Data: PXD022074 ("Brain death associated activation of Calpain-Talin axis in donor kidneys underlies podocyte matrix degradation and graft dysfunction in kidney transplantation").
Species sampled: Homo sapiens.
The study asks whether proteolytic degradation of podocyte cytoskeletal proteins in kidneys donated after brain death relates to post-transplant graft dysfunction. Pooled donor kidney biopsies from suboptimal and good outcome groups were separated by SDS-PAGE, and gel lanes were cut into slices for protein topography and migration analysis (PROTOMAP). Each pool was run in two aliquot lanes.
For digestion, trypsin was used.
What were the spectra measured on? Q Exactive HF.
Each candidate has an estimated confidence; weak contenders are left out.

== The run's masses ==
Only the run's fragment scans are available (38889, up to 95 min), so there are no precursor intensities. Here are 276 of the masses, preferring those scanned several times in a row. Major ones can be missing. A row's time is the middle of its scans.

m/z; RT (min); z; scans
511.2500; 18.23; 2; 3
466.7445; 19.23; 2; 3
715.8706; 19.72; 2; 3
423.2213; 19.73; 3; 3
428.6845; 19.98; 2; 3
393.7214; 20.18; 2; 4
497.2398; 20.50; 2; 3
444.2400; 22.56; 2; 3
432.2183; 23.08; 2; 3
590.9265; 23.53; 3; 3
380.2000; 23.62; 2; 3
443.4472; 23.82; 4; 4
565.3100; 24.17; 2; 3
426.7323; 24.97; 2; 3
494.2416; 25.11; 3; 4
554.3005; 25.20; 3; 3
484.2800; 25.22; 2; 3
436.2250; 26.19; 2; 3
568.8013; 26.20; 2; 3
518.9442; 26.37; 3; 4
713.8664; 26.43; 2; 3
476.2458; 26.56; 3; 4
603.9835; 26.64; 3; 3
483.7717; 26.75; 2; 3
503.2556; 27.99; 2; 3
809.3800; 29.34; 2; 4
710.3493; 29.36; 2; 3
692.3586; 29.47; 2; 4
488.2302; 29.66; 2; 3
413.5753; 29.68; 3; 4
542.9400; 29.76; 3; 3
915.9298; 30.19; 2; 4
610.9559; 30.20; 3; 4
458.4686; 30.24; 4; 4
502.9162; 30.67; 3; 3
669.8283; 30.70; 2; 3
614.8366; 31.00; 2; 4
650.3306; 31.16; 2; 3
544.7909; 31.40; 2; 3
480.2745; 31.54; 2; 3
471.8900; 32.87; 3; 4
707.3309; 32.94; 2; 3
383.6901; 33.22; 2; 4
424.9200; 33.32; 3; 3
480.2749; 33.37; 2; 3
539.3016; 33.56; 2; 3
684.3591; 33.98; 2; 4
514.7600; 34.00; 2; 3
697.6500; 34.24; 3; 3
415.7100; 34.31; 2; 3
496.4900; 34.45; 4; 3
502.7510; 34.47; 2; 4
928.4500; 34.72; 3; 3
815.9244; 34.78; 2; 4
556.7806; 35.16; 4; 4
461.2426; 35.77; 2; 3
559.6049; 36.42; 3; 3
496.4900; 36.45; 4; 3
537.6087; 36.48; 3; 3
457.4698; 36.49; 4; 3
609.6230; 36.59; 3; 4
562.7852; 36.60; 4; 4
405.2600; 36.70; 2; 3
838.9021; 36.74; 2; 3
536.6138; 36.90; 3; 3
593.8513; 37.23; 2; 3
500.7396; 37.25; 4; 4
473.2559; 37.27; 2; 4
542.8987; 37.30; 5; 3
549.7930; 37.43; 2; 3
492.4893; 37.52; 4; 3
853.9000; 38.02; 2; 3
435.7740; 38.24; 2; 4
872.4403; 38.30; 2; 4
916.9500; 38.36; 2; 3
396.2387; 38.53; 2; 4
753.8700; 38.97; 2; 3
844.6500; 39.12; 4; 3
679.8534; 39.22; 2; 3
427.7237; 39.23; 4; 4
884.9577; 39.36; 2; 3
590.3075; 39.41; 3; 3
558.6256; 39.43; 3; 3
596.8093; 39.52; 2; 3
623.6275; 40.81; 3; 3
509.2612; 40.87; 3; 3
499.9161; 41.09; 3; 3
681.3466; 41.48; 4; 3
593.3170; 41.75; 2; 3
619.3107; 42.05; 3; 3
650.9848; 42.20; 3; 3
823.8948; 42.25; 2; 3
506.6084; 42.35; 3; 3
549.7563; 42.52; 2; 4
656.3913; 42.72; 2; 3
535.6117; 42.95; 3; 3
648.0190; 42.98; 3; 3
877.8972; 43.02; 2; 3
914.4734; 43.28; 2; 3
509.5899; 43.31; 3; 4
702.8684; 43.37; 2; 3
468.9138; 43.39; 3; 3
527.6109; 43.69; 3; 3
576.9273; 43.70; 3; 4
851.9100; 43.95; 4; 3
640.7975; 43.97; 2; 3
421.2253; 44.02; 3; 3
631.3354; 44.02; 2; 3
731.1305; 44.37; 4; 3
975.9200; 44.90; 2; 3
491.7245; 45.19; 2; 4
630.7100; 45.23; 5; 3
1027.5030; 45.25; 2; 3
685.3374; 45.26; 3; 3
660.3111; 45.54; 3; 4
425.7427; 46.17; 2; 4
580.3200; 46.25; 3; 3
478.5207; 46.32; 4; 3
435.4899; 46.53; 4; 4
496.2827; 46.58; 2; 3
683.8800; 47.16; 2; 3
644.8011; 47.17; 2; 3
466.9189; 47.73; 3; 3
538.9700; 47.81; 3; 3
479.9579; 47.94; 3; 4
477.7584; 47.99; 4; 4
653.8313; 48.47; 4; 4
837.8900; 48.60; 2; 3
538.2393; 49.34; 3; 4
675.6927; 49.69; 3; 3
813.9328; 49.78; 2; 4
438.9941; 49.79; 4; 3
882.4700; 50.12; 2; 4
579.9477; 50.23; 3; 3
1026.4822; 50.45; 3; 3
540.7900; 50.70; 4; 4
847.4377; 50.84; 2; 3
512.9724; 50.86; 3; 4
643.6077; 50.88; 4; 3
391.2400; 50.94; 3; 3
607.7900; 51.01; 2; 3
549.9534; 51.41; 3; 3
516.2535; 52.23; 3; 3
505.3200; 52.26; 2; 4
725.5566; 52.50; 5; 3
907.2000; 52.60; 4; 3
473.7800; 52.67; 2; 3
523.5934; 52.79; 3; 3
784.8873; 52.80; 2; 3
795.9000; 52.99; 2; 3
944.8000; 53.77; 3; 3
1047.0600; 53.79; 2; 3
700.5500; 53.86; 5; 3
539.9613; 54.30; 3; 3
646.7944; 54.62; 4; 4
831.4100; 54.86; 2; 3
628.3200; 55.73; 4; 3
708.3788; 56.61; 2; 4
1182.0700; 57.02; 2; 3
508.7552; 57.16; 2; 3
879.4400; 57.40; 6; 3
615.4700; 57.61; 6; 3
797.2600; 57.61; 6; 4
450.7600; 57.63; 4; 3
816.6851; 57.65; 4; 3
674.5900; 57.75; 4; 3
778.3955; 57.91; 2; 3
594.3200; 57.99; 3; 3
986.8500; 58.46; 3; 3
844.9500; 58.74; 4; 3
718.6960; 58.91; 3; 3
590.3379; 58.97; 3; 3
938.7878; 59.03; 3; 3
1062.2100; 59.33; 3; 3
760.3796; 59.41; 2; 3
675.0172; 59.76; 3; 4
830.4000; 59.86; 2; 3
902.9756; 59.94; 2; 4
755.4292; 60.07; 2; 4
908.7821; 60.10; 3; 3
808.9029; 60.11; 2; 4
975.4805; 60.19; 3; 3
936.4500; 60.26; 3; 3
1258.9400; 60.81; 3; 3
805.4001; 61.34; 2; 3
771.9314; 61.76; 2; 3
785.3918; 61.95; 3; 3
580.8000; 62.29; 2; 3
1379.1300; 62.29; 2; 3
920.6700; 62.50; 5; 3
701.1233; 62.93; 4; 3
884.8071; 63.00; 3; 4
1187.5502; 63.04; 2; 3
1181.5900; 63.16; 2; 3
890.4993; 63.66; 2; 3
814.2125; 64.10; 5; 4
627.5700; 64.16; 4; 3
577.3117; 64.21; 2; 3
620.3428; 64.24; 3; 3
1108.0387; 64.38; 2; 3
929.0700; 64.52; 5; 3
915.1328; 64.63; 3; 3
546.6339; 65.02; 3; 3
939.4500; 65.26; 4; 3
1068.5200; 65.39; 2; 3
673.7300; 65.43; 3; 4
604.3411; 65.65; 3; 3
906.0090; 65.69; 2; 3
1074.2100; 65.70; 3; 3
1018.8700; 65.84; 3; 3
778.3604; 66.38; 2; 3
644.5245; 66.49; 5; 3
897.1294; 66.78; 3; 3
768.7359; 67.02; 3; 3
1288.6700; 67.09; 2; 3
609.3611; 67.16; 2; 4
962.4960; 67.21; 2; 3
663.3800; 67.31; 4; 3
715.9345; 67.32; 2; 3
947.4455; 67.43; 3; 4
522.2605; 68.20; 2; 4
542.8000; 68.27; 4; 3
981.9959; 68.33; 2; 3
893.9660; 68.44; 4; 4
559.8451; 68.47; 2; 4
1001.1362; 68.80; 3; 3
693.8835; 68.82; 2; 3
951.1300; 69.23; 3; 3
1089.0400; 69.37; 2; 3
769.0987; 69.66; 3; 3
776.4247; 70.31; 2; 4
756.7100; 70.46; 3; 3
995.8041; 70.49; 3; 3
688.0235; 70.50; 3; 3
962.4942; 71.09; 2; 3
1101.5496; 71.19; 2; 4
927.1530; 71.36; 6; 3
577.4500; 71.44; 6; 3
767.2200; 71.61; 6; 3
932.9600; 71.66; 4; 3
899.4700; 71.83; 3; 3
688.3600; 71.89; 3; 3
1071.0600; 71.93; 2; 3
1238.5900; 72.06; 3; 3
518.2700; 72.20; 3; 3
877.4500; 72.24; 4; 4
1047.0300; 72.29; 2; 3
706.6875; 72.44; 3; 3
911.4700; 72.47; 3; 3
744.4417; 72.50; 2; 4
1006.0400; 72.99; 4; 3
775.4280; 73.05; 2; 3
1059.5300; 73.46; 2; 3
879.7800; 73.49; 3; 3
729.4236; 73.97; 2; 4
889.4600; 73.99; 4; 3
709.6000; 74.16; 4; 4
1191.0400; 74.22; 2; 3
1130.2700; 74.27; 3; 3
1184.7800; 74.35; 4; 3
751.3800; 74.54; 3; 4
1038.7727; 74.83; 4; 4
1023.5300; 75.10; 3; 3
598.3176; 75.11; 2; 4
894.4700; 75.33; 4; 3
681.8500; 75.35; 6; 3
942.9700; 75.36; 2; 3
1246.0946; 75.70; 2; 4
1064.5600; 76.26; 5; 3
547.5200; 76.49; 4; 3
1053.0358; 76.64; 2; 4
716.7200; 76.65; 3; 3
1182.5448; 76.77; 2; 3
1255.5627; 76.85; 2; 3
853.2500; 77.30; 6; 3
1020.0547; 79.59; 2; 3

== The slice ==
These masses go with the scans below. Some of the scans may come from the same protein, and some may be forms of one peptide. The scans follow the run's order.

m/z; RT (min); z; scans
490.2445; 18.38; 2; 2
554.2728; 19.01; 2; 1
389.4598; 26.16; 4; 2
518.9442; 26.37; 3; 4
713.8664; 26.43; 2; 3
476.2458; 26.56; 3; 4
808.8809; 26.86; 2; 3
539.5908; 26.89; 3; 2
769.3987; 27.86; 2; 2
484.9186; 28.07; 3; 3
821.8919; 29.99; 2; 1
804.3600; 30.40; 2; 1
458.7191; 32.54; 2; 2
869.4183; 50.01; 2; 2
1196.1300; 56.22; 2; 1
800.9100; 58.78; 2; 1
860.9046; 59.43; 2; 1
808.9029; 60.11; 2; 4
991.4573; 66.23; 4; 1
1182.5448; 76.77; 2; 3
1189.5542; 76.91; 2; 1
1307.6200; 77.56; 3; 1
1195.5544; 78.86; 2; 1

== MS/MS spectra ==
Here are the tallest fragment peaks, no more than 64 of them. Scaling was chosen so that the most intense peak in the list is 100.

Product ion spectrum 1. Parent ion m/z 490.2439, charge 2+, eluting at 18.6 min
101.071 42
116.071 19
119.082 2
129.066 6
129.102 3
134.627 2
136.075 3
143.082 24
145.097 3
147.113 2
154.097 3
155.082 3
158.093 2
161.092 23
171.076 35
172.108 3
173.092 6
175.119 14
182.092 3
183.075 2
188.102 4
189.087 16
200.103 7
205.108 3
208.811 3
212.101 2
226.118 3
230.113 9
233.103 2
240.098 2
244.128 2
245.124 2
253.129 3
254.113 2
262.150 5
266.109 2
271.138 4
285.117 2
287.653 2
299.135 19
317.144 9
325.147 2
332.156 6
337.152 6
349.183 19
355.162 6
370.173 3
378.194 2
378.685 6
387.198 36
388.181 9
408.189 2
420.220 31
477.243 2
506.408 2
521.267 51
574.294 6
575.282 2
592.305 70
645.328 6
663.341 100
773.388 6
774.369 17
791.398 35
What each peak is: 175.119 is y(1); 262.150 is y(2); 349.183 is y(3); 420.220 is y(4); 521.267 is y(5); 592.305 is y(6); 663.341 is y(7); 791.398 is y(8); 189.087 is b(2); 317.144 is b(3); 388.181 is b(4); 158.093 is y(1)-NH3; 245.124 is y(2)-NH3; 332.156 is y(3)-NH3; 574.294 is y(6)-H2O; 575.282 is y(6)-NH3; 287.653 is y(6)-H2O++; 645.328 is y(7)-H2O; 773.388 is y(8)-H2O; 774.369 is y(8)-NH3; 387.198 is y(8)-H2O++; 171.076 is b(2)-H2O; 299.135 is b(3)-H2O; 370.173 is b(4)-H2O; 161.092 is a(2); 143.082 is int AA; 145.097 is int AT-CO; 155.082 is int AT-H2O; 172.108 is int QA-CO; 173.092 is int AT; 200.103 is int QA; 212.101 is int TQ-H2O; 226.118 is int AAT-H2O; 230.113 is int TQ; 244.128 is int AAT; 271.138 is int QAA; 101.071 is imm(Q)
Proposed sequence: STQAATASSR (99%)
Source protein: Glycine amidinotransferase, mitochondrial (GATM, P50440)

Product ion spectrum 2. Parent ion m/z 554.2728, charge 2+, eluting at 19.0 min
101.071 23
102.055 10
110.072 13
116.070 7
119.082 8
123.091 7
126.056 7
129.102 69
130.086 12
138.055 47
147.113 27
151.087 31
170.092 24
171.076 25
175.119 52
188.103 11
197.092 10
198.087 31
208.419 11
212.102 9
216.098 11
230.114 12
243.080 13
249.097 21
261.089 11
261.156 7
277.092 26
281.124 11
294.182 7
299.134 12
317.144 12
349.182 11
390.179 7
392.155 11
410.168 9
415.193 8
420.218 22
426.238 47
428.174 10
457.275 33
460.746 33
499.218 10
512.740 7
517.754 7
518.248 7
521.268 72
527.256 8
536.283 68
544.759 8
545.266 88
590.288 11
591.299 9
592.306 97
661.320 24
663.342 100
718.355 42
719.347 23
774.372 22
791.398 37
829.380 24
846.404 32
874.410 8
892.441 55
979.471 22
Against scan 1, this peptide measures about 128.06 Da heavier. Recurring here: scan 1's y(1), y(3), y(4), y(5), y(6), y(7) and y(8). Shifted by that mass: scan 1's b(2) to 317.144 (b(3) here).
What each peak is: 175.119 is y(1); 349.182 is y(3); 420.218 is y(4); 521.268 is y(5); 592.306 is y(6); 663.342 is y(7); 791.398 is y(8); 892.441 is y(9); 979.471 is y(10); 216.098 is b(2); 317.144 is b(3); 846.404 is b(9); 774.372 is y(8)-NH3; 198.087 is b(2)-H2O; 299.134 is b(3)-H2O; 428.174 is b(4)-NH3; 499.218 is b(5)-NH3; 829.380 is b(9)-NH3; 101.071 is a(1); 188.103 is a(2); 545.266 is prec-H2O++; 212.102 is int TQ-H2O; 230.114 is int TQ
Proposed sequence: QSTQAATASSR (99%)
Source protein: Glycine amidinotransferase, mitochondrial (GATM, P50440)

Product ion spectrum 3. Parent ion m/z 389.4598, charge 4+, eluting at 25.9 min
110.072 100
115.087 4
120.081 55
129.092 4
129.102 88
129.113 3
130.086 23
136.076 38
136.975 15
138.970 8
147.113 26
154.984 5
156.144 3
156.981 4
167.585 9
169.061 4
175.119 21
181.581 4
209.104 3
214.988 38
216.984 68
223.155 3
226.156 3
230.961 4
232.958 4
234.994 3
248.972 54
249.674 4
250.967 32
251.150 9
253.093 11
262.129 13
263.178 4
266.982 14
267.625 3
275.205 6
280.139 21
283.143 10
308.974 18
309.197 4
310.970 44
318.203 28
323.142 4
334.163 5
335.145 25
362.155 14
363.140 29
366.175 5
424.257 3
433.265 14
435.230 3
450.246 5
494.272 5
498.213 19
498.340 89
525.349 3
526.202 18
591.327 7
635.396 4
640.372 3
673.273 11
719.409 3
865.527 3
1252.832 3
What each peak is: 147.113 is y(1); 275.205 is y(2); 525.349 is y(4); 263.178 is y(4)++; 640.372 is y(5); 865.527 is y(7); 433.265 is y(7)++; 129.102 is y(1)-H2O; 130.086 is y(1)-NH3; 424.257 is y(7)-H2O++; 169.061 is b(2)-NH3; 362.155 is b(4)-H2O; 363.140 is b(4)-NH3; 181.581 is b(4)-H2O++; 526.202 is b(5)-NH3; 673.273 is b(6)-NH3; 366.175 is int DHL; 494.272 is int KDHL; 591.327 is int PKDHL; 110.072 is imm(H); 120.081 is imm(F); 136.076 is imm(Y)
Proposed sequence: QGGHYFPKDHLKK (90%)
Source protein: Glycine amidinotransferase, mitochondrial (GATM, P50440)

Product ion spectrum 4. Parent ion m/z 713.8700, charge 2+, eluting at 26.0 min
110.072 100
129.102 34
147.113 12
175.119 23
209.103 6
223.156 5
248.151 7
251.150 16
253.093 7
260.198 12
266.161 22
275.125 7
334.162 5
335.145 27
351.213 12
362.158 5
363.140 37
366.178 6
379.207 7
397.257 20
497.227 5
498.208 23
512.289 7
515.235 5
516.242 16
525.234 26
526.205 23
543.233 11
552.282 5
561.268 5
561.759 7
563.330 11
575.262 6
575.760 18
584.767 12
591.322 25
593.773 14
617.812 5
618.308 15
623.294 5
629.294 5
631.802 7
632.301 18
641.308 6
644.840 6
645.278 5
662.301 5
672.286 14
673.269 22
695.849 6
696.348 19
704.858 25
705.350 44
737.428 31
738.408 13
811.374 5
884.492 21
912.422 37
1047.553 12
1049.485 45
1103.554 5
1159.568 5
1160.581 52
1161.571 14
Relative to scan 3, this peptide measures about 128.08 Da lighter. The peaks in common include scan 3's y(1). Moved by the same mass: scan 3's y(4) to 397.257 (y(3) here), y(5) to 512.289 (y(4) here), y(7) to 737.428 (y(6) here).
What each peak is: 147.113 is y(1); 260.198 is y(2); 397.257 is y(3); 512.289 is y(4); 737.428 is y(6); 884.492 is y(7); 1047.553 is y(8); 543.233 is b(5); 129.102 is y(1)-H2O; 362.158 is b(4)-H2O; 363.140 is b(4)-NH3; 526.205 is b(5)-NH3; 672.286 is b(6)-H2O; 673.269 is b(6)-NH3; 575.262 is b(10)-H2O++; 575.760 is b(10)-NH3++; 631.802 is b(11)-H2O++; 632.301 is b(11)-NH3++; 515.235 is a(5); 704.858 is prec-H2O++; 705.350 is prec-NH3++; 223.156 is int HL-CO; 251.150 is int HL; 253.093 is int DH; 366.178 is int DHL; 591.322 is int PKDHL; 110.072 is imm(H)
Proposed sequence: QGGHYFPKDHLK (90%)
Source protein: Glycine amidinotransferase, mitochondrial (GATM, P50440)

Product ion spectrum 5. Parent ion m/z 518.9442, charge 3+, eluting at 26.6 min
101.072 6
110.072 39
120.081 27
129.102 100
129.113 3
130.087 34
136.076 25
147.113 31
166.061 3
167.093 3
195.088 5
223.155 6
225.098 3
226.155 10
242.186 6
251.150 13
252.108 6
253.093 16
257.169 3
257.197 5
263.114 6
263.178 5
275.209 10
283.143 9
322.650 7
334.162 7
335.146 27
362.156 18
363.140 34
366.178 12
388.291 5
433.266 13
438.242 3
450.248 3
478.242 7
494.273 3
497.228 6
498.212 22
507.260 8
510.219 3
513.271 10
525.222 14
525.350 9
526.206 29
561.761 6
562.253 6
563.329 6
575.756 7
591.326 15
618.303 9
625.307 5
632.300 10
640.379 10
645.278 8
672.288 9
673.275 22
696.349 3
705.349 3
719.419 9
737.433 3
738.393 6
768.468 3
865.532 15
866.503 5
Same neutral mass as scan 3, in a different charge state. Recurring here: scan 3's y(1), y(2), y(4), y(4)++, y(5), y(7) and y(7)++.
What each peak is: 147.113 is y(1); 275.209 is y(2); 388.291 is y(3); 525.350 is y(4); 263.178 is y(4)++; 640.379 is y(5); 768.468 is y(6); 865.532 is y(7); 433.266 is y(7)++; 438.242 is y(10)+++; 129.102 is y(1)-H2O; 130.087 is y(1)-NH3; 257.197 is y(2)-H2O; 225.098 is b(3)-H2O; 362.156 is b(4)-H2O; 363.140 is b(4)-NH3; 525.222 is b(5)-H2O; 526.206 is b(5)-NH3; 263.114 is b(5)-H2O++; 672.288 is b(6)-H2O; 673.275 is b(6)-NH3; 575.756 is b(10)-NH3++; 632.300 is b(11)-NH3++; 696.349 is b(12)-NH3++; 101.072 is a(1); 513.271 is prec-NH3+++; 167.093 is int GH-CO; 195.088 is int GH; 223.155 is int HL-CO; 226.155 is int PK; 242.186 is int LK; 251.150 is int HL; 252.108 is int GGH; 253.093 is int DH; 366.178 is int DHL; 478.242 is int PKDH; 494.273 is int KDHL; 591.326 is int PKDHL; 719.419 is int PKDHLK; 110.072 is imm(H); 120.081 is imm(F); 136.076 is imm(Y)
Proposed sequence: QGGHYFPKDHLKK (99%)
Source protein: Glycine amidinotransferase, mitochondrial (GATM, P50440)

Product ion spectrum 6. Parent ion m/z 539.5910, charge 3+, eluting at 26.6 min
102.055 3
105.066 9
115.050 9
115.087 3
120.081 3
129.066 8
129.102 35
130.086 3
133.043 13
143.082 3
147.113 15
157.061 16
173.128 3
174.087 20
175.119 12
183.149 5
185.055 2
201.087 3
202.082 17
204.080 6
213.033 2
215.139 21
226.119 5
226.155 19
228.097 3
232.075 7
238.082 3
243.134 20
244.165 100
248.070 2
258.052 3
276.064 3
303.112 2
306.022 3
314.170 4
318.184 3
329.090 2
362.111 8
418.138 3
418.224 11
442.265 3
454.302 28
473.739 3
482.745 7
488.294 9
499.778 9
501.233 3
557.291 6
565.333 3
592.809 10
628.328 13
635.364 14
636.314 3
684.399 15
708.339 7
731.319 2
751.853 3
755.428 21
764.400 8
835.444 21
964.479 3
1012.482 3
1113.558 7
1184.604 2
What each peak is: 147.113 is y(1); 244.165 is y(2); 454.302 is y(4); 684.399 is y(6); 755.428 is y(7); 442.265 is y(8)++; 499.778 is y(9)++; 557.291 is y(10)++; 1184.604 is y(11); 592.809 is y(11)++; 628.328 is y(12)++; 708.339 is y(13)++; 751.853 is y(14)++; 202.082 is b(2); 362.111 is b(3); 129.102 is y(1)-H2O; 130.086 is y(1)-NH3; 226.155 is y(2)-H2O; 565.333 is y(5)-H2O; 185.055 is b(2)-NH3; 174.087 is a(2); 115.087 is int AA-CO; 143.082 is int AA; 204.080 is int C(+57.02)A-CO; 232.075 is int C(+57.02)A; 248.070 is int SC(+57.02); 303.112 is int C(+57.02)AA; 418.138 is int C(+57.02)AAD; 102.055 is imm(E); 133.043 is imm(C(cam))
Proposed sequence: NSC(+57.02)AADDKATEPLPK (99%)
Source protein: Glycine amidinotransferase, mitochondrial (GATM, P50440)

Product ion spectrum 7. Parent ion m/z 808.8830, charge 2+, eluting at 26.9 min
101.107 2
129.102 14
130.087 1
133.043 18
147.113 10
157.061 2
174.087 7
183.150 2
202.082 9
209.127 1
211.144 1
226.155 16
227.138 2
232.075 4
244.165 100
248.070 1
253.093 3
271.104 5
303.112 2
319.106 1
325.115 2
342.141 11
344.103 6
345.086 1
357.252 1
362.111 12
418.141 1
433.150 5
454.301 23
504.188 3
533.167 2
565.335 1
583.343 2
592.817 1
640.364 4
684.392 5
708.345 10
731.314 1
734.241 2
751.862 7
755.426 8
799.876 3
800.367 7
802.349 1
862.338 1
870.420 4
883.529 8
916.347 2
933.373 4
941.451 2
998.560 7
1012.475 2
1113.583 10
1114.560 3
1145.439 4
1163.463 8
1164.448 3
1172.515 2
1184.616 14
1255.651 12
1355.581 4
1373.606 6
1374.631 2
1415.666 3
The same neutral mass as scan 6, at another charge and at about the same time. Recurring here: that scan's y(2), y(4), y(6), y(7), y(11), y(11)++, y(13)++ and y(14)++.
What each peak is: 147.113 is y(1); 244.165 is y(2); 357.252 is y(3); 454.301 is y(4); 583.343 is y(5); 684.392 is y(6); 755.426 is y(7); 883.529 is y(8); 998.560 is y(9); 1113.583 is y(10); 1184.616 is y(11); 592.817 is y(11)++; 1255.651 is y(12); 1415.666 is y(13); 708.345 is y(13)++; 751.862 is y(14)++; 202.082 is b(2); 362.111 is b(3); 433.150 is b(4); 504.188 is b(5); 734.241 is b(7); 862.338 is b(8); 933.373 is b(9); 1163.463 is b(11); 1373.606 is b(13); 129.102 is y(1)-H2O; 130.087 is y(1)-NH3; 226.155 is y(2)-H2O; 227.138 is y(2)-NH3; 565.335 is y(5)-H2O; 344.103 is b(3)-H2O; 345.086 is b(3)-NH3; 916.347 is b(9)-NH3; 1145.439 is b(11)-H2O; 1355.581 is b(13)-H2O; 174.087 is a(2); 799.876 is prec-H2O++; 800.367 is prec-NH3++; 183.150 is int PL-CO; 211.144 is int PL; 232.075 is int C(+57.02)A; 248.070 is int SC(+57.02); 303.112 is int C(+57.02)AA; 319.106 is int SC(+57.02)A; 418.141 is int C(+57.02)AAD; 101.107 is imm(K); 133.043 is imm(C(cam))
Proposed sequence: NSC(+57.02)AADDKATEPLPK (99%)
Source protein: Glycine amidinotransferase, mitochondrial (GATM, P50440)

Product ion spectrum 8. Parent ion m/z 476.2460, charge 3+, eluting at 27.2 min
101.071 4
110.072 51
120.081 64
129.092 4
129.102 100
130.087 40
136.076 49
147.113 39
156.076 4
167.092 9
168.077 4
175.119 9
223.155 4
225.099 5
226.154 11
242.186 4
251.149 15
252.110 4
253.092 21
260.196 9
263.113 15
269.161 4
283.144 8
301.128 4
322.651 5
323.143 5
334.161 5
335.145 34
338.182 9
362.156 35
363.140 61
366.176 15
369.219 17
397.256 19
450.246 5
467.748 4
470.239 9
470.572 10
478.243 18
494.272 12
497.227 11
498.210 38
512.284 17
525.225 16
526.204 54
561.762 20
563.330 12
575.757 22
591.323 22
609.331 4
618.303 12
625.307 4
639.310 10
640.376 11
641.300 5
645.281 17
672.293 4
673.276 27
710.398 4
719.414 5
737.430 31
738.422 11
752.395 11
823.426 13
Same neutral mass as scan 4, at another charge. The peaks in common include that scan's y(1), y(2), y(3), y(4) and y(6).
What each peak is: 147.113 is y(1); 260.196 is y(2); 397.256 is y(3); 512.284 is y(4); 640.376 is y(5); 737.430 is y(6); 369.219 is y(6)++; 129.102 is y(1)-H2O; 130.087 is y(1)-NH3; 242.186 is y(2)-H2O; 494.272 is y(4)-H2O; 719.414 is y(6)-H2O; 168.077 is b(2)-H2O; 225.099 is b(3)-H2O; 362.156 is b(4)-H2O; 363.140 is b(4)-NH3; 525.225 is b(5)-H2O; 526.204 is b(5)-NH3; 263.113 is b(5)-H2O++; 672.293 is b(6)-H2O; 673.276 is b(6)-NH3; 575.757 is b(10)-NH3++; 101.071 is a(1); 470.239 is prec-H2O+++; 470.572 is prec-NH3+++; 223.155 is int HL-CO; 226.154 is int PK; 251.149 is int HL; 252.110 is int GGH; 253.092 is int DH; 301.128 is int HY; 366.176 is int DHL; 478.243 is int PKDH; 591.323 is int PKDHL; 110.072 is imm(H); 120.081 is imm(F); 136.076 is imm(Y)
Proposed sequence: QGGHYFPKDHLK (99%)
Source protein: Glycine amidinotransferase, mitochondrial (GATM, P50440)

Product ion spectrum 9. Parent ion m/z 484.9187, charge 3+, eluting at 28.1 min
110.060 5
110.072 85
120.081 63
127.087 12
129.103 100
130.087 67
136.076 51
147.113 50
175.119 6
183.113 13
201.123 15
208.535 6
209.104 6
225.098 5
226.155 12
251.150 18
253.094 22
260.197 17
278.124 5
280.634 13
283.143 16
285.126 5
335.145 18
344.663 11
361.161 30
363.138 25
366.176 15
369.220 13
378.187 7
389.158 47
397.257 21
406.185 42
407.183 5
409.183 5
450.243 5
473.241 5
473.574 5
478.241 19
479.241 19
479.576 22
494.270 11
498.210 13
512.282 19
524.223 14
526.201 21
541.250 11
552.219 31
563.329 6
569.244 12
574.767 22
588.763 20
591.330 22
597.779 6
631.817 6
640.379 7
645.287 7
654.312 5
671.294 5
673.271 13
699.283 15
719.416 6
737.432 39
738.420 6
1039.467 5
Relative to scan 4, this peptide measures about 26.01 Da heavier. Shared peaks include scan 4's y(1), y(2), y(3), y(4) and y(6). Moved by the same mass: scan 4's b(5) to 569.244.
What each peak is: 147.113 is y(1); 260.197 is y(2); 397.257 is y(3); 512.282 is y(4); 640.379 is y(5); 737.432 is y(6); 369.220 is y(6)++; 406.185 is b(4); 569.244 is b(5); 285.126 is b(5)++; 407.183 is b(7)++; 129.103 is y(1)-H2O; 130.087 is y(1)-NH3; 494.270 is y(4)-H2O; 719.416 is y(6)-H2O; 389.158 is b(4)-NH3; 552.219 is b(5)-NH3; 699.283 is b(6)-NH3; 1039.467 is b(9)-NH3; 588.763 is b(10)-NH3++; 127.087 is a(1); 378.187 is a(4); 541.250 is a(5); 479.241 is prec-NH3+++; 225.098 is int DH-CO; 226.155 is int PK; 251.150 is int HL; 253.094 is int DH; 366.176 is int DHL; 478.241 is int PKDH; 591.330 is int PKDHL; 110.072 is imm(H); 120.081 is imm(F); 136.076 is imm(Y); 479.576 is prec-NH3+++ 13C
Proposed sequence: (+26.02)-QGGHYFPKDHLK (65%)
Source protein: Glycine amidinotransferase, mitochondrial (GATM, P50440), if the peptide is right

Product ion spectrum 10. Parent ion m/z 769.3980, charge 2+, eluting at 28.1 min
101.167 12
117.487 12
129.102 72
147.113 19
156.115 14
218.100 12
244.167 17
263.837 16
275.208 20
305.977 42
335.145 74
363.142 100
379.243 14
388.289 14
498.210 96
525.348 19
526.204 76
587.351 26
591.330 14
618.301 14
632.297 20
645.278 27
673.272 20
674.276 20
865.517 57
Against scan 3, the neutral mass is about 17.03 Da lighter. Recurring here: that scan's y(1), y(2), y(4) and y(7).
What each peak is: 147.113 is y(1); 275.208 is y(2); 388.289 is y(3); 525.348 is y(4); 865.517 is y(7); 363.142 is b(4); 526.204 is b(5); 673.272 is b(6); 632.297 is b(11)++; 129.102 is y(1)-H2O; 335.145 is a(4); 498.210 is a(5); 645.278 is a(6); 379.243 is int HLK
Proposed sequence: (-17.03)-QGGHYFPKDHLKK (99%)
Source protein: Glycine amidinotransferase, mitochondrial (GATM, P50440)

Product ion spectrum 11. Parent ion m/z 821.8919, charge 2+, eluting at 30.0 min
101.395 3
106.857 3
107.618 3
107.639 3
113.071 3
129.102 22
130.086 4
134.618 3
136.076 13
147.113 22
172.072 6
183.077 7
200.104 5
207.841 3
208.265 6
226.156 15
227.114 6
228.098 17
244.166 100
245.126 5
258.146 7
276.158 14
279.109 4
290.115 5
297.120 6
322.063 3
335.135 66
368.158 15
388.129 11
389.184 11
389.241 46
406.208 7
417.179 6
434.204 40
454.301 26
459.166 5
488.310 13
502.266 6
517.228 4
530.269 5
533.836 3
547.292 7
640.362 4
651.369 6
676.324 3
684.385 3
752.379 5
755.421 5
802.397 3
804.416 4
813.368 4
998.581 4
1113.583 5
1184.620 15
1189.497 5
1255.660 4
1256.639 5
Against scan 7, the neutral mass is about 26.02 Da heavier. The peaks in common include that scan's y(1), y(2), y(4), y(6), y(7), y(10), y(11) and y(12). Moved by the same mass: scan 7's b(2) to 228.098, b(3) to 388.129, b(4) to 459.166, b(11) to 1189.497.
What each peak is: 147.113 is y(1); 244.166 is y(2); 454.301 is y(4); 684.385 is y(6); 755.421 is y(7); 1113.583 is y(10); 1184.620 is y(11); 1255.660 is y(12); 228.098 is b(2); 388.129 is b(3); 459.166 is b(4); 1189.497 is b(11); 129.102 is y(1)-H2O; 130.086 is y(1)-NH3; 226.156 is y(2)-H2O; 113.071 is a(1); 200.104 is a(2); 813.368 is prec-NH3++
Proposed sequence: (+26.02)-NSC(+57.02)AADDKATEPLPK (85%)
Source protein: Glycine amidinotransferase, mitochondrial (GATM, P50440)

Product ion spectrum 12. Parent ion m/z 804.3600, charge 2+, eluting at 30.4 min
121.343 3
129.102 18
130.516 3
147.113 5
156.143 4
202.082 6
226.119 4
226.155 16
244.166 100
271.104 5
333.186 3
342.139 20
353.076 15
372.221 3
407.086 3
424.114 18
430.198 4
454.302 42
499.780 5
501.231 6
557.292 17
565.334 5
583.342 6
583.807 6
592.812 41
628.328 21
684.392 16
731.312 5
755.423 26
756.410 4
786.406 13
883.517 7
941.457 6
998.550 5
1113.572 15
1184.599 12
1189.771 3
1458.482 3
Against scan 6, this peptide measures about 9.05 Da lighter. Shared peaks include scan 6's y(2), y(4), y(6), y(7), y(9)++, y(10)++, y(11)++ and y(12)++.
What each peak is: 147.113 is y(1); 244.166 is y(2); 454.302 is y(4); 583.342 is y(5); 684.392 is y(6); 755.423 is y(7); 883.517 is y(8); 998.550 is y(9); 499.780 is y(9)++; 1113.572 is y(10); 557.292 is y(10)++; 592.812 is y(11)++; 628.328 is y(12)++; 202.082 is b(2); 353.076 is b(3); 424.114 is b(4); 731.312 is b(14)++; 129.102 is y(1)-H2O; 226.155 is y(2)-H2O; 565.334 is y(5)-H2O; 583.807 is y(11)-H2O++; 407.086 is b(4)-NH3
Proposed sequence: NSC(+47.98)AADDKATEPLPK (90%)
Source protein: Glycine amidinotransferase, mitochondrial (GATM, P50440)

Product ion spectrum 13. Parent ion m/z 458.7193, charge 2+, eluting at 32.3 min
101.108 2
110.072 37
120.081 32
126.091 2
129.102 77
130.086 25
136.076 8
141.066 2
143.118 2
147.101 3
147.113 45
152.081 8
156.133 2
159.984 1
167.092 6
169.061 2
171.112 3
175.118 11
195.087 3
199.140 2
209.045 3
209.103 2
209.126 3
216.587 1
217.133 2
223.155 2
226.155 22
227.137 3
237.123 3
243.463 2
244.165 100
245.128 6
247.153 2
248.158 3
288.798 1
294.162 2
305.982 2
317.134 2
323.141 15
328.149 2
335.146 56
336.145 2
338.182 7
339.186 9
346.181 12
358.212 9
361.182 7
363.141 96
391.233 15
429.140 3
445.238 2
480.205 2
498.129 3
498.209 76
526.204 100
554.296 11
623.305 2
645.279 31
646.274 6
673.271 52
Against scan 10, this peptide measures about 621.36 Da lighter. Recurring here: scan 10's b(4), b(5), b(6) and y(1). Moved by the same mass: scan 10's y(7) to 244.165 (y(2) here).
What each peak is: 147.113 is y(1); 244.165 is y(2); 391.233 is y(3); 554.296 is y(4); 346.181 is y(5)++; 169.061 is b(2); 363.141 is b(4); 526.204 is b(5); 673.271 is b(6); 129.102 is y(1)-H2O; 130.086 is y(1)-NH3; 226.155 is y(2)-H2O; 227.137 is y(2)-NH3; 141.066 is a(2); 335.146 is a(4); 498.209 is a(5); 645.279 is a(6); 167.092 is int GH-CO; 195.087 is int GH; 217.133 is int FP-CO; 245.128 is int FP; 101.108 is imm(K); 110.072 is imm(H); 120.081 is imm(F); 136.076 is imm(Y)
Proposed sequence: (-17.03)-QGGHYFPK (99%)
Source protein: Glycine amidinotransferase, mitochondrial (GATM, P50440)

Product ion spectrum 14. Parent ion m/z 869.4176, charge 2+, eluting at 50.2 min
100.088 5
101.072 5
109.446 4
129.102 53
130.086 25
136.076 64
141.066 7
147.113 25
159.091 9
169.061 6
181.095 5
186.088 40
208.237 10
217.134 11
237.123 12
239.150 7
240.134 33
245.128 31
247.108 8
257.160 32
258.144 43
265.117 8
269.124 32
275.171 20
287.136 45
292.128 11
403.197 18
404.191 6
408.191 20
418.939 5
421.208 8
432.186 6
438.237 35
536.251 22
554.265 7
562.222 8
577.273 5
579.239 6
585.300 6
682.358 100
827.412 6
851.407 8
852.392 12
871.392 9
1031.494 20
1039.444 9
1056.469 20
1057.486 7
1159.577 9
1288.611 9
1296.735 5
What each peak is: 147.113 is y(1); 275.171 is y(2); 438.237 is y(3); 585.300 is y(4); 682.358 is y(5); 1031.494 is y(7); 1159.577 is y(8); 1288.611 is y(9); 186.088 is b(2); 287.136 is b(3); 579.239 is b(5); 1056.469 is b(8); 577.273 is b(9)++; 129.102 is y(1)-H2O; 130.086 is y(1)-NH3; 257.160 is y(2)-H2O; 258.144 is y(2)-NH3; 421.208 is y(3)-NH3; 851.407 is y(6)-NH3; 169.061 is b(2)-NH3; 269.124 is b(3)-H2O; 432.186 is b(4)-H2O; 562.222 is b(5)-NH3; 852.392 is b(7)-H2O; 1039.444 is b(8)-NH3; 217.134 is int PF-CO; 237.123 is int TY-CO; 245.128 is int PF; 247.108 is int TY-H2O; 265.117 is int TY; 292.128 is int YQ; 408.191 is int PFY; 536.251 is int PFYQ; 101.072 is imm(Q); 136.076 is imm(Y); 159.091 is imm(W)
Proposed sequence: ANTYEKYWPFYQK (99%)
Source protein: Glycine amidinotransferase, mitochondrial (GATM, P50440)

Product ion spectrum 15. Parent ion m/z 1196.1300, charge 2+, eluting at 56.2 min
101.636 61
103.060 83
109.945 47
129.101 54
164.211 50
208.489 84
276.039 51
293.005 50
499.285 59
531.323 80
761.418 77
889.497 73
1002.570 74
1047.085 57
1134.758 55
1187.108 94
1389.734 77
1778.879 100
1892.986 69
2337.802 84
What each peak is: 531.323 is y(5); 761.418 is y(7); 889.497 is y(8); 1389.734 is y(12); 1778.879 is y(15); 499.285 is b(5); 1187.108 is prec-NH3++
Proposed sequence: KAVAEIEEMC(+57.02)NILKTEGVTVR at M+1 (90%)
Source protein: Glycine amidinotransferase, mitochondrial (GATM, P50440)

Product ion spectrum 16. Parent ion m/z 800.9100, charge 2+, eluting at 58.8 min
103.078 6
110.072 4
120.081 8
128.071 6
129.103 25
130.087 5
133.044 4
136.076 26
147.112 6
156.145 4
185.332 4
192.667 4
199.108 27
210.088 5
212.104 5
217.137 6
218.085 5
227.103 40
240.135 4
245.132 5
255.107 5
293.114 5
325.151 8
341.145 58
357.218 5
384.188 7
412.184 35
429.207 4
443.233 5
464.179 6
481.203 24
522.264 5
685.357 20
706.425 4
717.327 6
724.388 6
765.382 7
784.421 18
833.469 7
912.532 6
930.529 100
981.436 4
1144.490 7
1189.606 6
What each peak is: 147.112 is y(1); 833.469 is y(7); 930.529 is y(8); 227.103 is b(2); 341.145 is b(3); 412.184 is b(4); 129.103 is y(1)-H2O; 130.087 is y(1)-NH3; 357.218 is y(3)-H2O; 199.108 is a(2); 384.188 is a(4); 685.357 is int PPFTIE; 120.081 is imm(F); 133.044 is imm(C(cam))
Proposed sequence: (+26.02)-AENAC(+57.02)VPPFTIEVK (40%)
Source protein: Glycine amidinotransferase, mitochondrial (GATM, P50440), if the peptide is right

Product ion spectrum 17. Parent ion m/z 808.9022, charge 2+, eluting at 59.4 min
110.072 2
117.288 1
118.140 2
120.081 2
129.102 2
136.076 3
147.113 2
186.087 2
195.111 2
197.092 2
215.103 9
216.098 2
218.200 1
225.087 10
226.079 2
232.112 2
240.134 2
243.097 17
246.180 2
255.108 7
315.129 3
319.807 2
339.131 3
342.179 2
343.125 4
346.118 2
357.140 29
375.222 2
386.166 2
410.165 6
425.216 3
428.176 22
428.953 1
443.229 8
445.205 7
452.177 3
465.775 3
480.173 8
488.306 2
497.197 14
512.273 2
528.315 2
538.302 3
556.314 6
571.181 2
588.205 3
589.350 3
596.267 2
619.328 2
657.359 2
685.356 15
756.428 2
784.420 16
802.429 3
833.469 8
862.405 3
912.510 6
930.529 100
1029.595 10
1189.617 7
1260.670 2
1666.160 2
What each peak is: 147.113 is y(1); 246.180 is y(2); 375.222 is y(3); 488.306 is y(4); 589.350 is y(5); 833.469 is y(7); 930.529 is y(8); 465.775 is y(8)++; 1029.595 is y(9); 1189.617 is y(10); 1260.670 is y(11); 243.097 is b(2); 357.140 is b(3); 428.176 is b(4); 588.205 is b(5); 129.102 is y(1)-H2O; 912.510 is y(8)-H2O; 225.087 is b(2)-H2O; 339.131 is b(3)-H2O; 410.165 is b(4)-H2O; 571.181 is b(5)-NH3; 215.103 is a(2); 186.087 is int NA; 195.111 is int PP; 315.129 is int ENA; 342.179 is int PPF; 346.118 is int NAC(+57.02); 443.229 is int PPFT; 556.314 is int PPFTI; 685.356 is int PPFTIE; 120.081 is imm(F)
Proposed sequence: (+42.01)-AENAC(+57.02)VPPFTIEVK (80%)
Source protein: Glycine amidinotransferase, mitochondrial (GATM, P50440), if the peptide is right

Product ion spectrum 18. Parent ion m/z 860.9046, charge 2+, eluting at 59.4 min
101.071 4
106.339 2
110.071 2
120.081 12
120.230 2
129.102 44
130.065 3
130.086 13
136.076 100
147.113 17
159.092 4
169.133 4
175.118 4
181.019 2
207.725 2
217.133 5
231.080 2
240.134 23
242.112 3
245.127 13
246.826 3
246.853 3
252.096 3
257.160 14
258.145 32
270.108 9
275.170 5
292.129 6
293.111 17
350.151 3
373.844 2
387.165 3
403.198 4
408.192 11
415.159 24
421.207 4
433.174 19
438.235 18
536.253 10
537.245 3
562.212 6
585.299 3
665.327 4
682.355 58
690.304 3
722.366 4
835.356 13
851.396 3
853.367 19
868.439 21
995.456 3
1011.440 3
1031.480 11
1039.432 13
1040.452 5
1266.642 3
Relative to scan 14, the neutral mass is about 17.03 Da lighter. The peaks in common include that scan's y(1), y(2), y(3), y(4), y(5) and y(7). Moved by the same mass: that scan's b(3) to 270.108, b(5) to 562.212, b(8) to 1039.432.
What each peak is: 147.113 is y(1); 275.170 is y(2); 438.235 is y(3); 585.299 is y(4); 682.355 is y(5); 868.439 is y(6); 1031.480 is y(7); 270.108 is b(3); 433.174 is b(4); 562.212 is b(5); 690.304 is b(6); 853.367 is b(7); 1039.432 is b(8); 129.102 is y(1)-H2O; 130.086 is y(1)-NH3; 257.160 is y(2)-H2O; 258.145 is y(2)-NH3; 421.207 is y(3)-NH3; 665.327 is y(5)-NH3; 851.396 is y(6)-NH3; 252.096 is b(3)-H2O; 415.159 is b(4)-H2O; 835.356 is b(7)-H2O; 242.112 is a(3); 217.133 is int PF-CO; 245.127 is int PF; 292.129 is int YQ; 293.111 is int YE; 350.151 is int YW; 408.192 is int PFY; 101.071 is imm(Q); 120.081 is imm(F); 136.076 is imm(Y); 159.092 is imm(W)
Proposed sequence: AN(-17.03)TYEKYWPFYQK (70%)
Source protein: Glycine amidinotransferase, mitochondrial (GATM, P50440), if the peptide is right

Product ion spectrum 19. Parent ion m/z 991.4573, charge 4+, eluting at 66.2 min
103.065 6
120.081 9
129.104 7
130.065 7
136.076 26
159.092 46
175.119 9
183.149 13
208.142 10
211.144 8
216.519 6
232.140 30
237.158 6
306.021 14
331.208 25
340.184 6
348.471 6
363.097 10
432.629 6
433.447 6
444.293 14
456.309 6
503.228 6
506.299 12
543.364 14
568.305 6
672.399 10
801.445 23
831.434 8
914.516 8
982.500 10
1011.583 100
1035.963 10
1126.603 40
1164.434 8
What each peak is: 175.119 is y(1); 232.140 is y(2); 331.208 is y(3); 444.293 is y(4); 543.364 is y(5); 672.399 is y(6); 801.445 is y(7); 914.516 is y(8); 1011.583 is y(9); 506.299 is y(9)++; 1126.603 is y(10); 363.097 is b(3); 1164.434 is b(11); 1035.963 is b(19)++; 183.149 is int PL-CO; 211.144 is int PL; 340.184 is int EPL; 136.076 is imm(Y); 159.092 is imm(W)
Proposed sequence: N(+0.98)SC(+57.02)AADDKATEPLPKDC(+57.02)PVSSYNEWDPLEEVIVGR (85%)
Source protein: Glycine amidinotransferase, mitochondrial (GATM, P50440)

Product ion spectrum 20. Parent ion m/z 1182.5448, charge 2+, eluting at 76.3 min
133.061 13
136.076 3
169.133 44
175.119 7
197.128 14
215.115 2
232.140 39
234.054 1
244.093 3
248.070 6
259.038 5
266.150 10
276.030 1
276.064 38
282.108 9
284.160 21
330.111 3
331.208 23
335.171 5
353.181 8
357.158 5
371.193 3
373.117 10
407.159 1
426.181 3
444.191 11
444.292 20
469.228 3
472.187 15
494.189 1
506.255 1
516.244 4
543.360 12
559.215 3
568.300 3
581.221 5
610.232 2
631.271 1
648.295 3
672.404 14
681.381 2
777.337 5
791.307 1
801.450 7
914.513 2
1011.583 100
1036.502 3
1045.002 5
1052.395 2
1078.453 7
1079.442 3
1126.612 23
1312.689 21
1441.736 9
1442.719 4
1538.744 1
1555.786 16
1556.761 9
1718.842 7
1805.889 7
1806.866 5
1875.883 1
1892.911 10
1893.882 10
Against scan 19, this peptide measures about 1598.73 Da lighter. Shared peaks include that scan's y(2), y(3), y(4), y(5), y(6), y(7), y(9) and y(10).
What each peak is: 175.119 is y(1); 232.140 is y(2); 331.208 is y(3); 444.292 is y(4); 543.360 is y(5); 672.404 is y(6); 801.450 is y(7); 1011.583 is y(9); 1126.612 is y(10); 1312.689 is y(11); 1441.736 is y(12); 1555.786 is y(13); 1718.842 is y(14); 1805.889 is y(15); 1892.911 is y(16); 1045.002 is y(18)++; 276.064 is b(2); 373.117 is b(3); 472.187 is b(4); 559.215 is b(5); 1052.395 is b(9); 215.115 is y(2)-NH3; 1538.744 is y(13)-NH3; 1875.883 is y(16)-NH3; 1036.502 is y(18)-NH3++; 791.307 is b(7)-H2O; 248.070 is a(2); 444.191 is a(4); 169.133 is int PV-CO; 197.128 is int PV; 244.093 is int NE; 266.150 is int PVS-H2O; 284.160 is int PVS; 357.158 is int C(+57.02)PV; 371.193 is int PVSS; 407.159 is int YNE; 469.228 is int PLEE; 494.189 is int SYNE; 568.300 is int PLEEV; 648.295 is int PVSSYN; 681.381 is int PLEEVI; 136.076 is imm(Y)
Proposed sequence: DC(+57.02)PVSSYNEWDPLEEVIVGR (99%)
Source protein: Glycine amidinotransferase, mitochondrial (GATM, P50440)

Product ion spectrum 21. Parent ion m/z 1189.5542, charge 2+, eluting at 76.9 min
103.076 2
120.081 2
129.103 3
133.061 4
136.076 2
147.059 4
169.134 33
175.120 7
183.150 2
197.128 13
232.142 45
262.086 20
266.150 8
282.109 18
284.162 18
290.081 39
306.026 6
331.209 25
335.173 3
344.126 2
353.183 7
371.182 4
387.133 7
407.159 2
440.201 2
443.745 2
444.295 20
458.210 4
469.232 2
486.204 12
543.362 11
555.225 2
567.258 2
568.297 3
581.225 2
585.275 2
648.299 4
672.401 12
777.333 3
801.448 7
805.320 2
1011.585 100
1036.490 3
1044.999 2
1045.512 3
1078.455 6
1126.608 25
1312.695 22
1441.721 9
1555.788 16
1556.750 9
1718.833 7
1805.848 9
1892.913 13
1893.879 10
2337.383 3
What each peak is: no ion series assigned
Proposed sequence: no confident match

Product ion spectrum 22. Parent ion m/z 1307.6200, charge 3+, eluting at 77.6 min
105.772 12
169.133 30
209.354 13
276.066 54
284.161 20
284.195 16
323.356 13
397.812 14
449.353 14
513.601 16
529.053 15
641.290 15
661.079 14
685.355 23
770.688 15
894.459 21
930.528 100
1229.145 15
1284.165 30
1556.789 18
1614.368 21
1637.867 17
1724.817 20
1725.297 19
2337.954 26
What each peak is: 930.528 is y(8); 894.459 is y(16)++; 1284.165 is y(23)++; 1724.817 is y(30)++; 276.066 is b(2); 1556.789 is y(14)-H2O; 284.161 is int PVS; 685.355 is int PPFTIE
Proposed sequence: DC(+57.02)PVSSYNEWDPLEEVIVGRAENAC(+57.02)VPPFTIEVK at M+1 (45%); alternatively DC(+57.02)PVSSYN(+0.98)EWDPLEEVIVGRAENAC(+57.02)VPPFTIEVK (15%)
Source protein: Glycine amidinotransferase, mitochondrial (GATM, P50440), if the peptide is right

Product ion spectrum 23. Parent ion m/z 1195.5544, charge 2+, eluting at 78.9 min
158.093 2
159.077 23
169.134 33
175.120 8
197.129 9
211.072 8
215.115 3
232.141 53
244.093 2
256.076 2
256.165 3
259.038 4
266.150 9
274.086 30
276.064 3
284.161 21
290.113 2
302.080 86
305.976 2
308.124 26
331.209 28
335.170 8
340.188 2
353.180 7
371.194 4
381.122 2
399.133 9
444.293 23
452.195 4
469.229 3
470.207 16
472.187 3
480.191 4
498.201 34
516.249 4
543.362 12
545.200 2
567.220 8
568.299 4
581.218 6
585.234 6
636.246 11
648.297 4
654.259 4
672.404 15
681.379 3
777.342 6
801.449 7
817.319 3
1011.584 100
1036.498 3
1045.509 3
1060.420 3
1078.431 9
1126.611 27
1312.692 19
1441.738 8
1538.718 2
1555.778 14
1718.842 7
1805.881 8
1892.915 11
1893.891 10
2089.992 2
Compared with scan 20, this peptide measures about 26.02 Da heavier. Recurring here: that scan's y(9), y(10), y(11), y(12), y(13), y(14), y(15) and y(16). Moved by the same mass: scan 20's b(2) to 302.080, b(3) to 399.133, b(4) to 498.201, b(5) to 585.234.
What each peak is: 175.120 is y(1); 232.141 is y(2); 331.209 is y(3); 444.293 is y(4); 543.362 is y(5); 672.404 is y(6); 801.449 is y(7); 1011.584 is y(9); 1126.611 is y(10); 1312.692 is y(11); 1441.738 is y(12); 1555.778 is y(13); 1718.842 is y(14); 1805.881 is y(15); 1892.915 is y(16); 302.080 is b(2); 399.133 is b(3); 498.201 is b(4); 585.234 is b(5); 158.093 is y(1)-NH3; 215.115 is y(2)-NH3; 1036.498 is y(18)-NH3++; 381.122 is b(3)-H2O; 480.191 is b(4)-H2O; 567.220 is b(5)-H2O; 654.259 is b(6)-H2O; 817.319 is b(7)-H2O; 274.086 is a(2); 470.207 is a(4); 169.134 is int PV-CO; 197.129 is int PV; 244.093 is int NE; 266.150 is int PVS-H2O; 284.161 is int PVS; 340.188 is int PLE; 371.194 is int PVSS; 469.229 is int PLEE; 545.200 is int NEWD; 568.299 is int PLEEV; 648.297 is int PVSSYN; 681.379 is int PLEEVI
Proposed sequence: (+26.02)-DC(+57.02)PVSSYNEWDPLEEVIVGR (85%)
Source protein: Glycine amidinotransferase, mitochondrial (GATM, P50440)

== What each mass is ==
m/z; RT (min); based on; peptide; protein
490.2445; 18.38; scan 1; STQAATASSR; GATM
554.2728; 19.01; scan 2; QSTQAATASSR; GATM
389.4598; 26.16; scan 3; QGGHYFPKDHLKK; GATM
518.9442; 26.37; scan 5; QGGHYFPKDHLKK; GATM
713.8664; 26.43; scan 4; QGGHYFPKDHLK; GATM
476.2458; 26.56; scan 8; QGGHYFPKDHLK; GATM
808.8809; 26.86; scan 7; NSC(+57.02)AADDKATEPLPK; GATM
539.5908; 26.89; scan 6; NSC(+57.02)AADDKATEPLPK; GATM
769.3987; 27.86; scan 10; (-17.03)-QGGHYFPKDHLKK; GATM
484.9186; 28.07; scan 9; (+26.02)-QGGHYFPKDHLK (uncertain); GATM, if the peptide is right
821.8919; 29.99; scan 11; (+26.02)-NSC(+57.02)AADDKATEPLPK; GATM
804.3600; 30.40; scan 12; NSC(+47.98)AADDKATEPLPK; GATM
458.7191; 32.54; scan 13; (-17.03)-QGGHYFPK; GATM
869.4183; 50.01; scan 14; ANTYEKYWPFYQK; GATM
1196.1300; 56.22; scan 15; KAVAEIEEMC(+57.02)NILKTEGVTVR at M+1; GATM
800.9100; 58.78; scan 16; (+26.02)-AENAC(+57.02)VPPFTIEVK (only a guess); GATM, if the peptide is right
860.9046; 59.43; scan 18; AN(-17.03)TYEKYWPFYQK (uncertain); GATM, if the peptide is right
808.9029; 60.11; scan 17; (+42.01)-AENAC(+57.02)VPPFTIEVK (uncertain); GATM, if the peptide is right
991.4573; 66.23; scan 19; N(+0.98)SC(+57.02)AADDKATEPLPKDC(+57.02)PVSSYNEWDPLEEVIVGR; GATM
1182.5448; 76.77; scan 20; DC(+57.02)PVSSYNEWDPLEEVIVGR; GATM
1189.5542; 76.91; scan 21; no label; -
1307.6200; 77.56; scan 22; DC(+57.02)PVSSYNEWDPLEEVIVGRAENAC(+57.02)VPPFTIEVK at M+1 (only a guess); GATM, if the peptide is right
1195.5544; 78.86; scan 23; (+26.02)-DC(+57.02)PVSSYNEWDPLEEVIVGR; GATM

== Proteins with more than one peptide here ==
- Scans 1, 2, 3, 4, 5, 6, 7, 8, 10, 11, 12, 13, 14, 15, 19, 20 and 23: 10 peptides of Glycine amidinotransferase, mitochondrial (GATM, P50440). These scans cover residues 37-82 and 97-142 of its 423 residues. Scans 9, 16, 17, 18 and 22 may belong here too.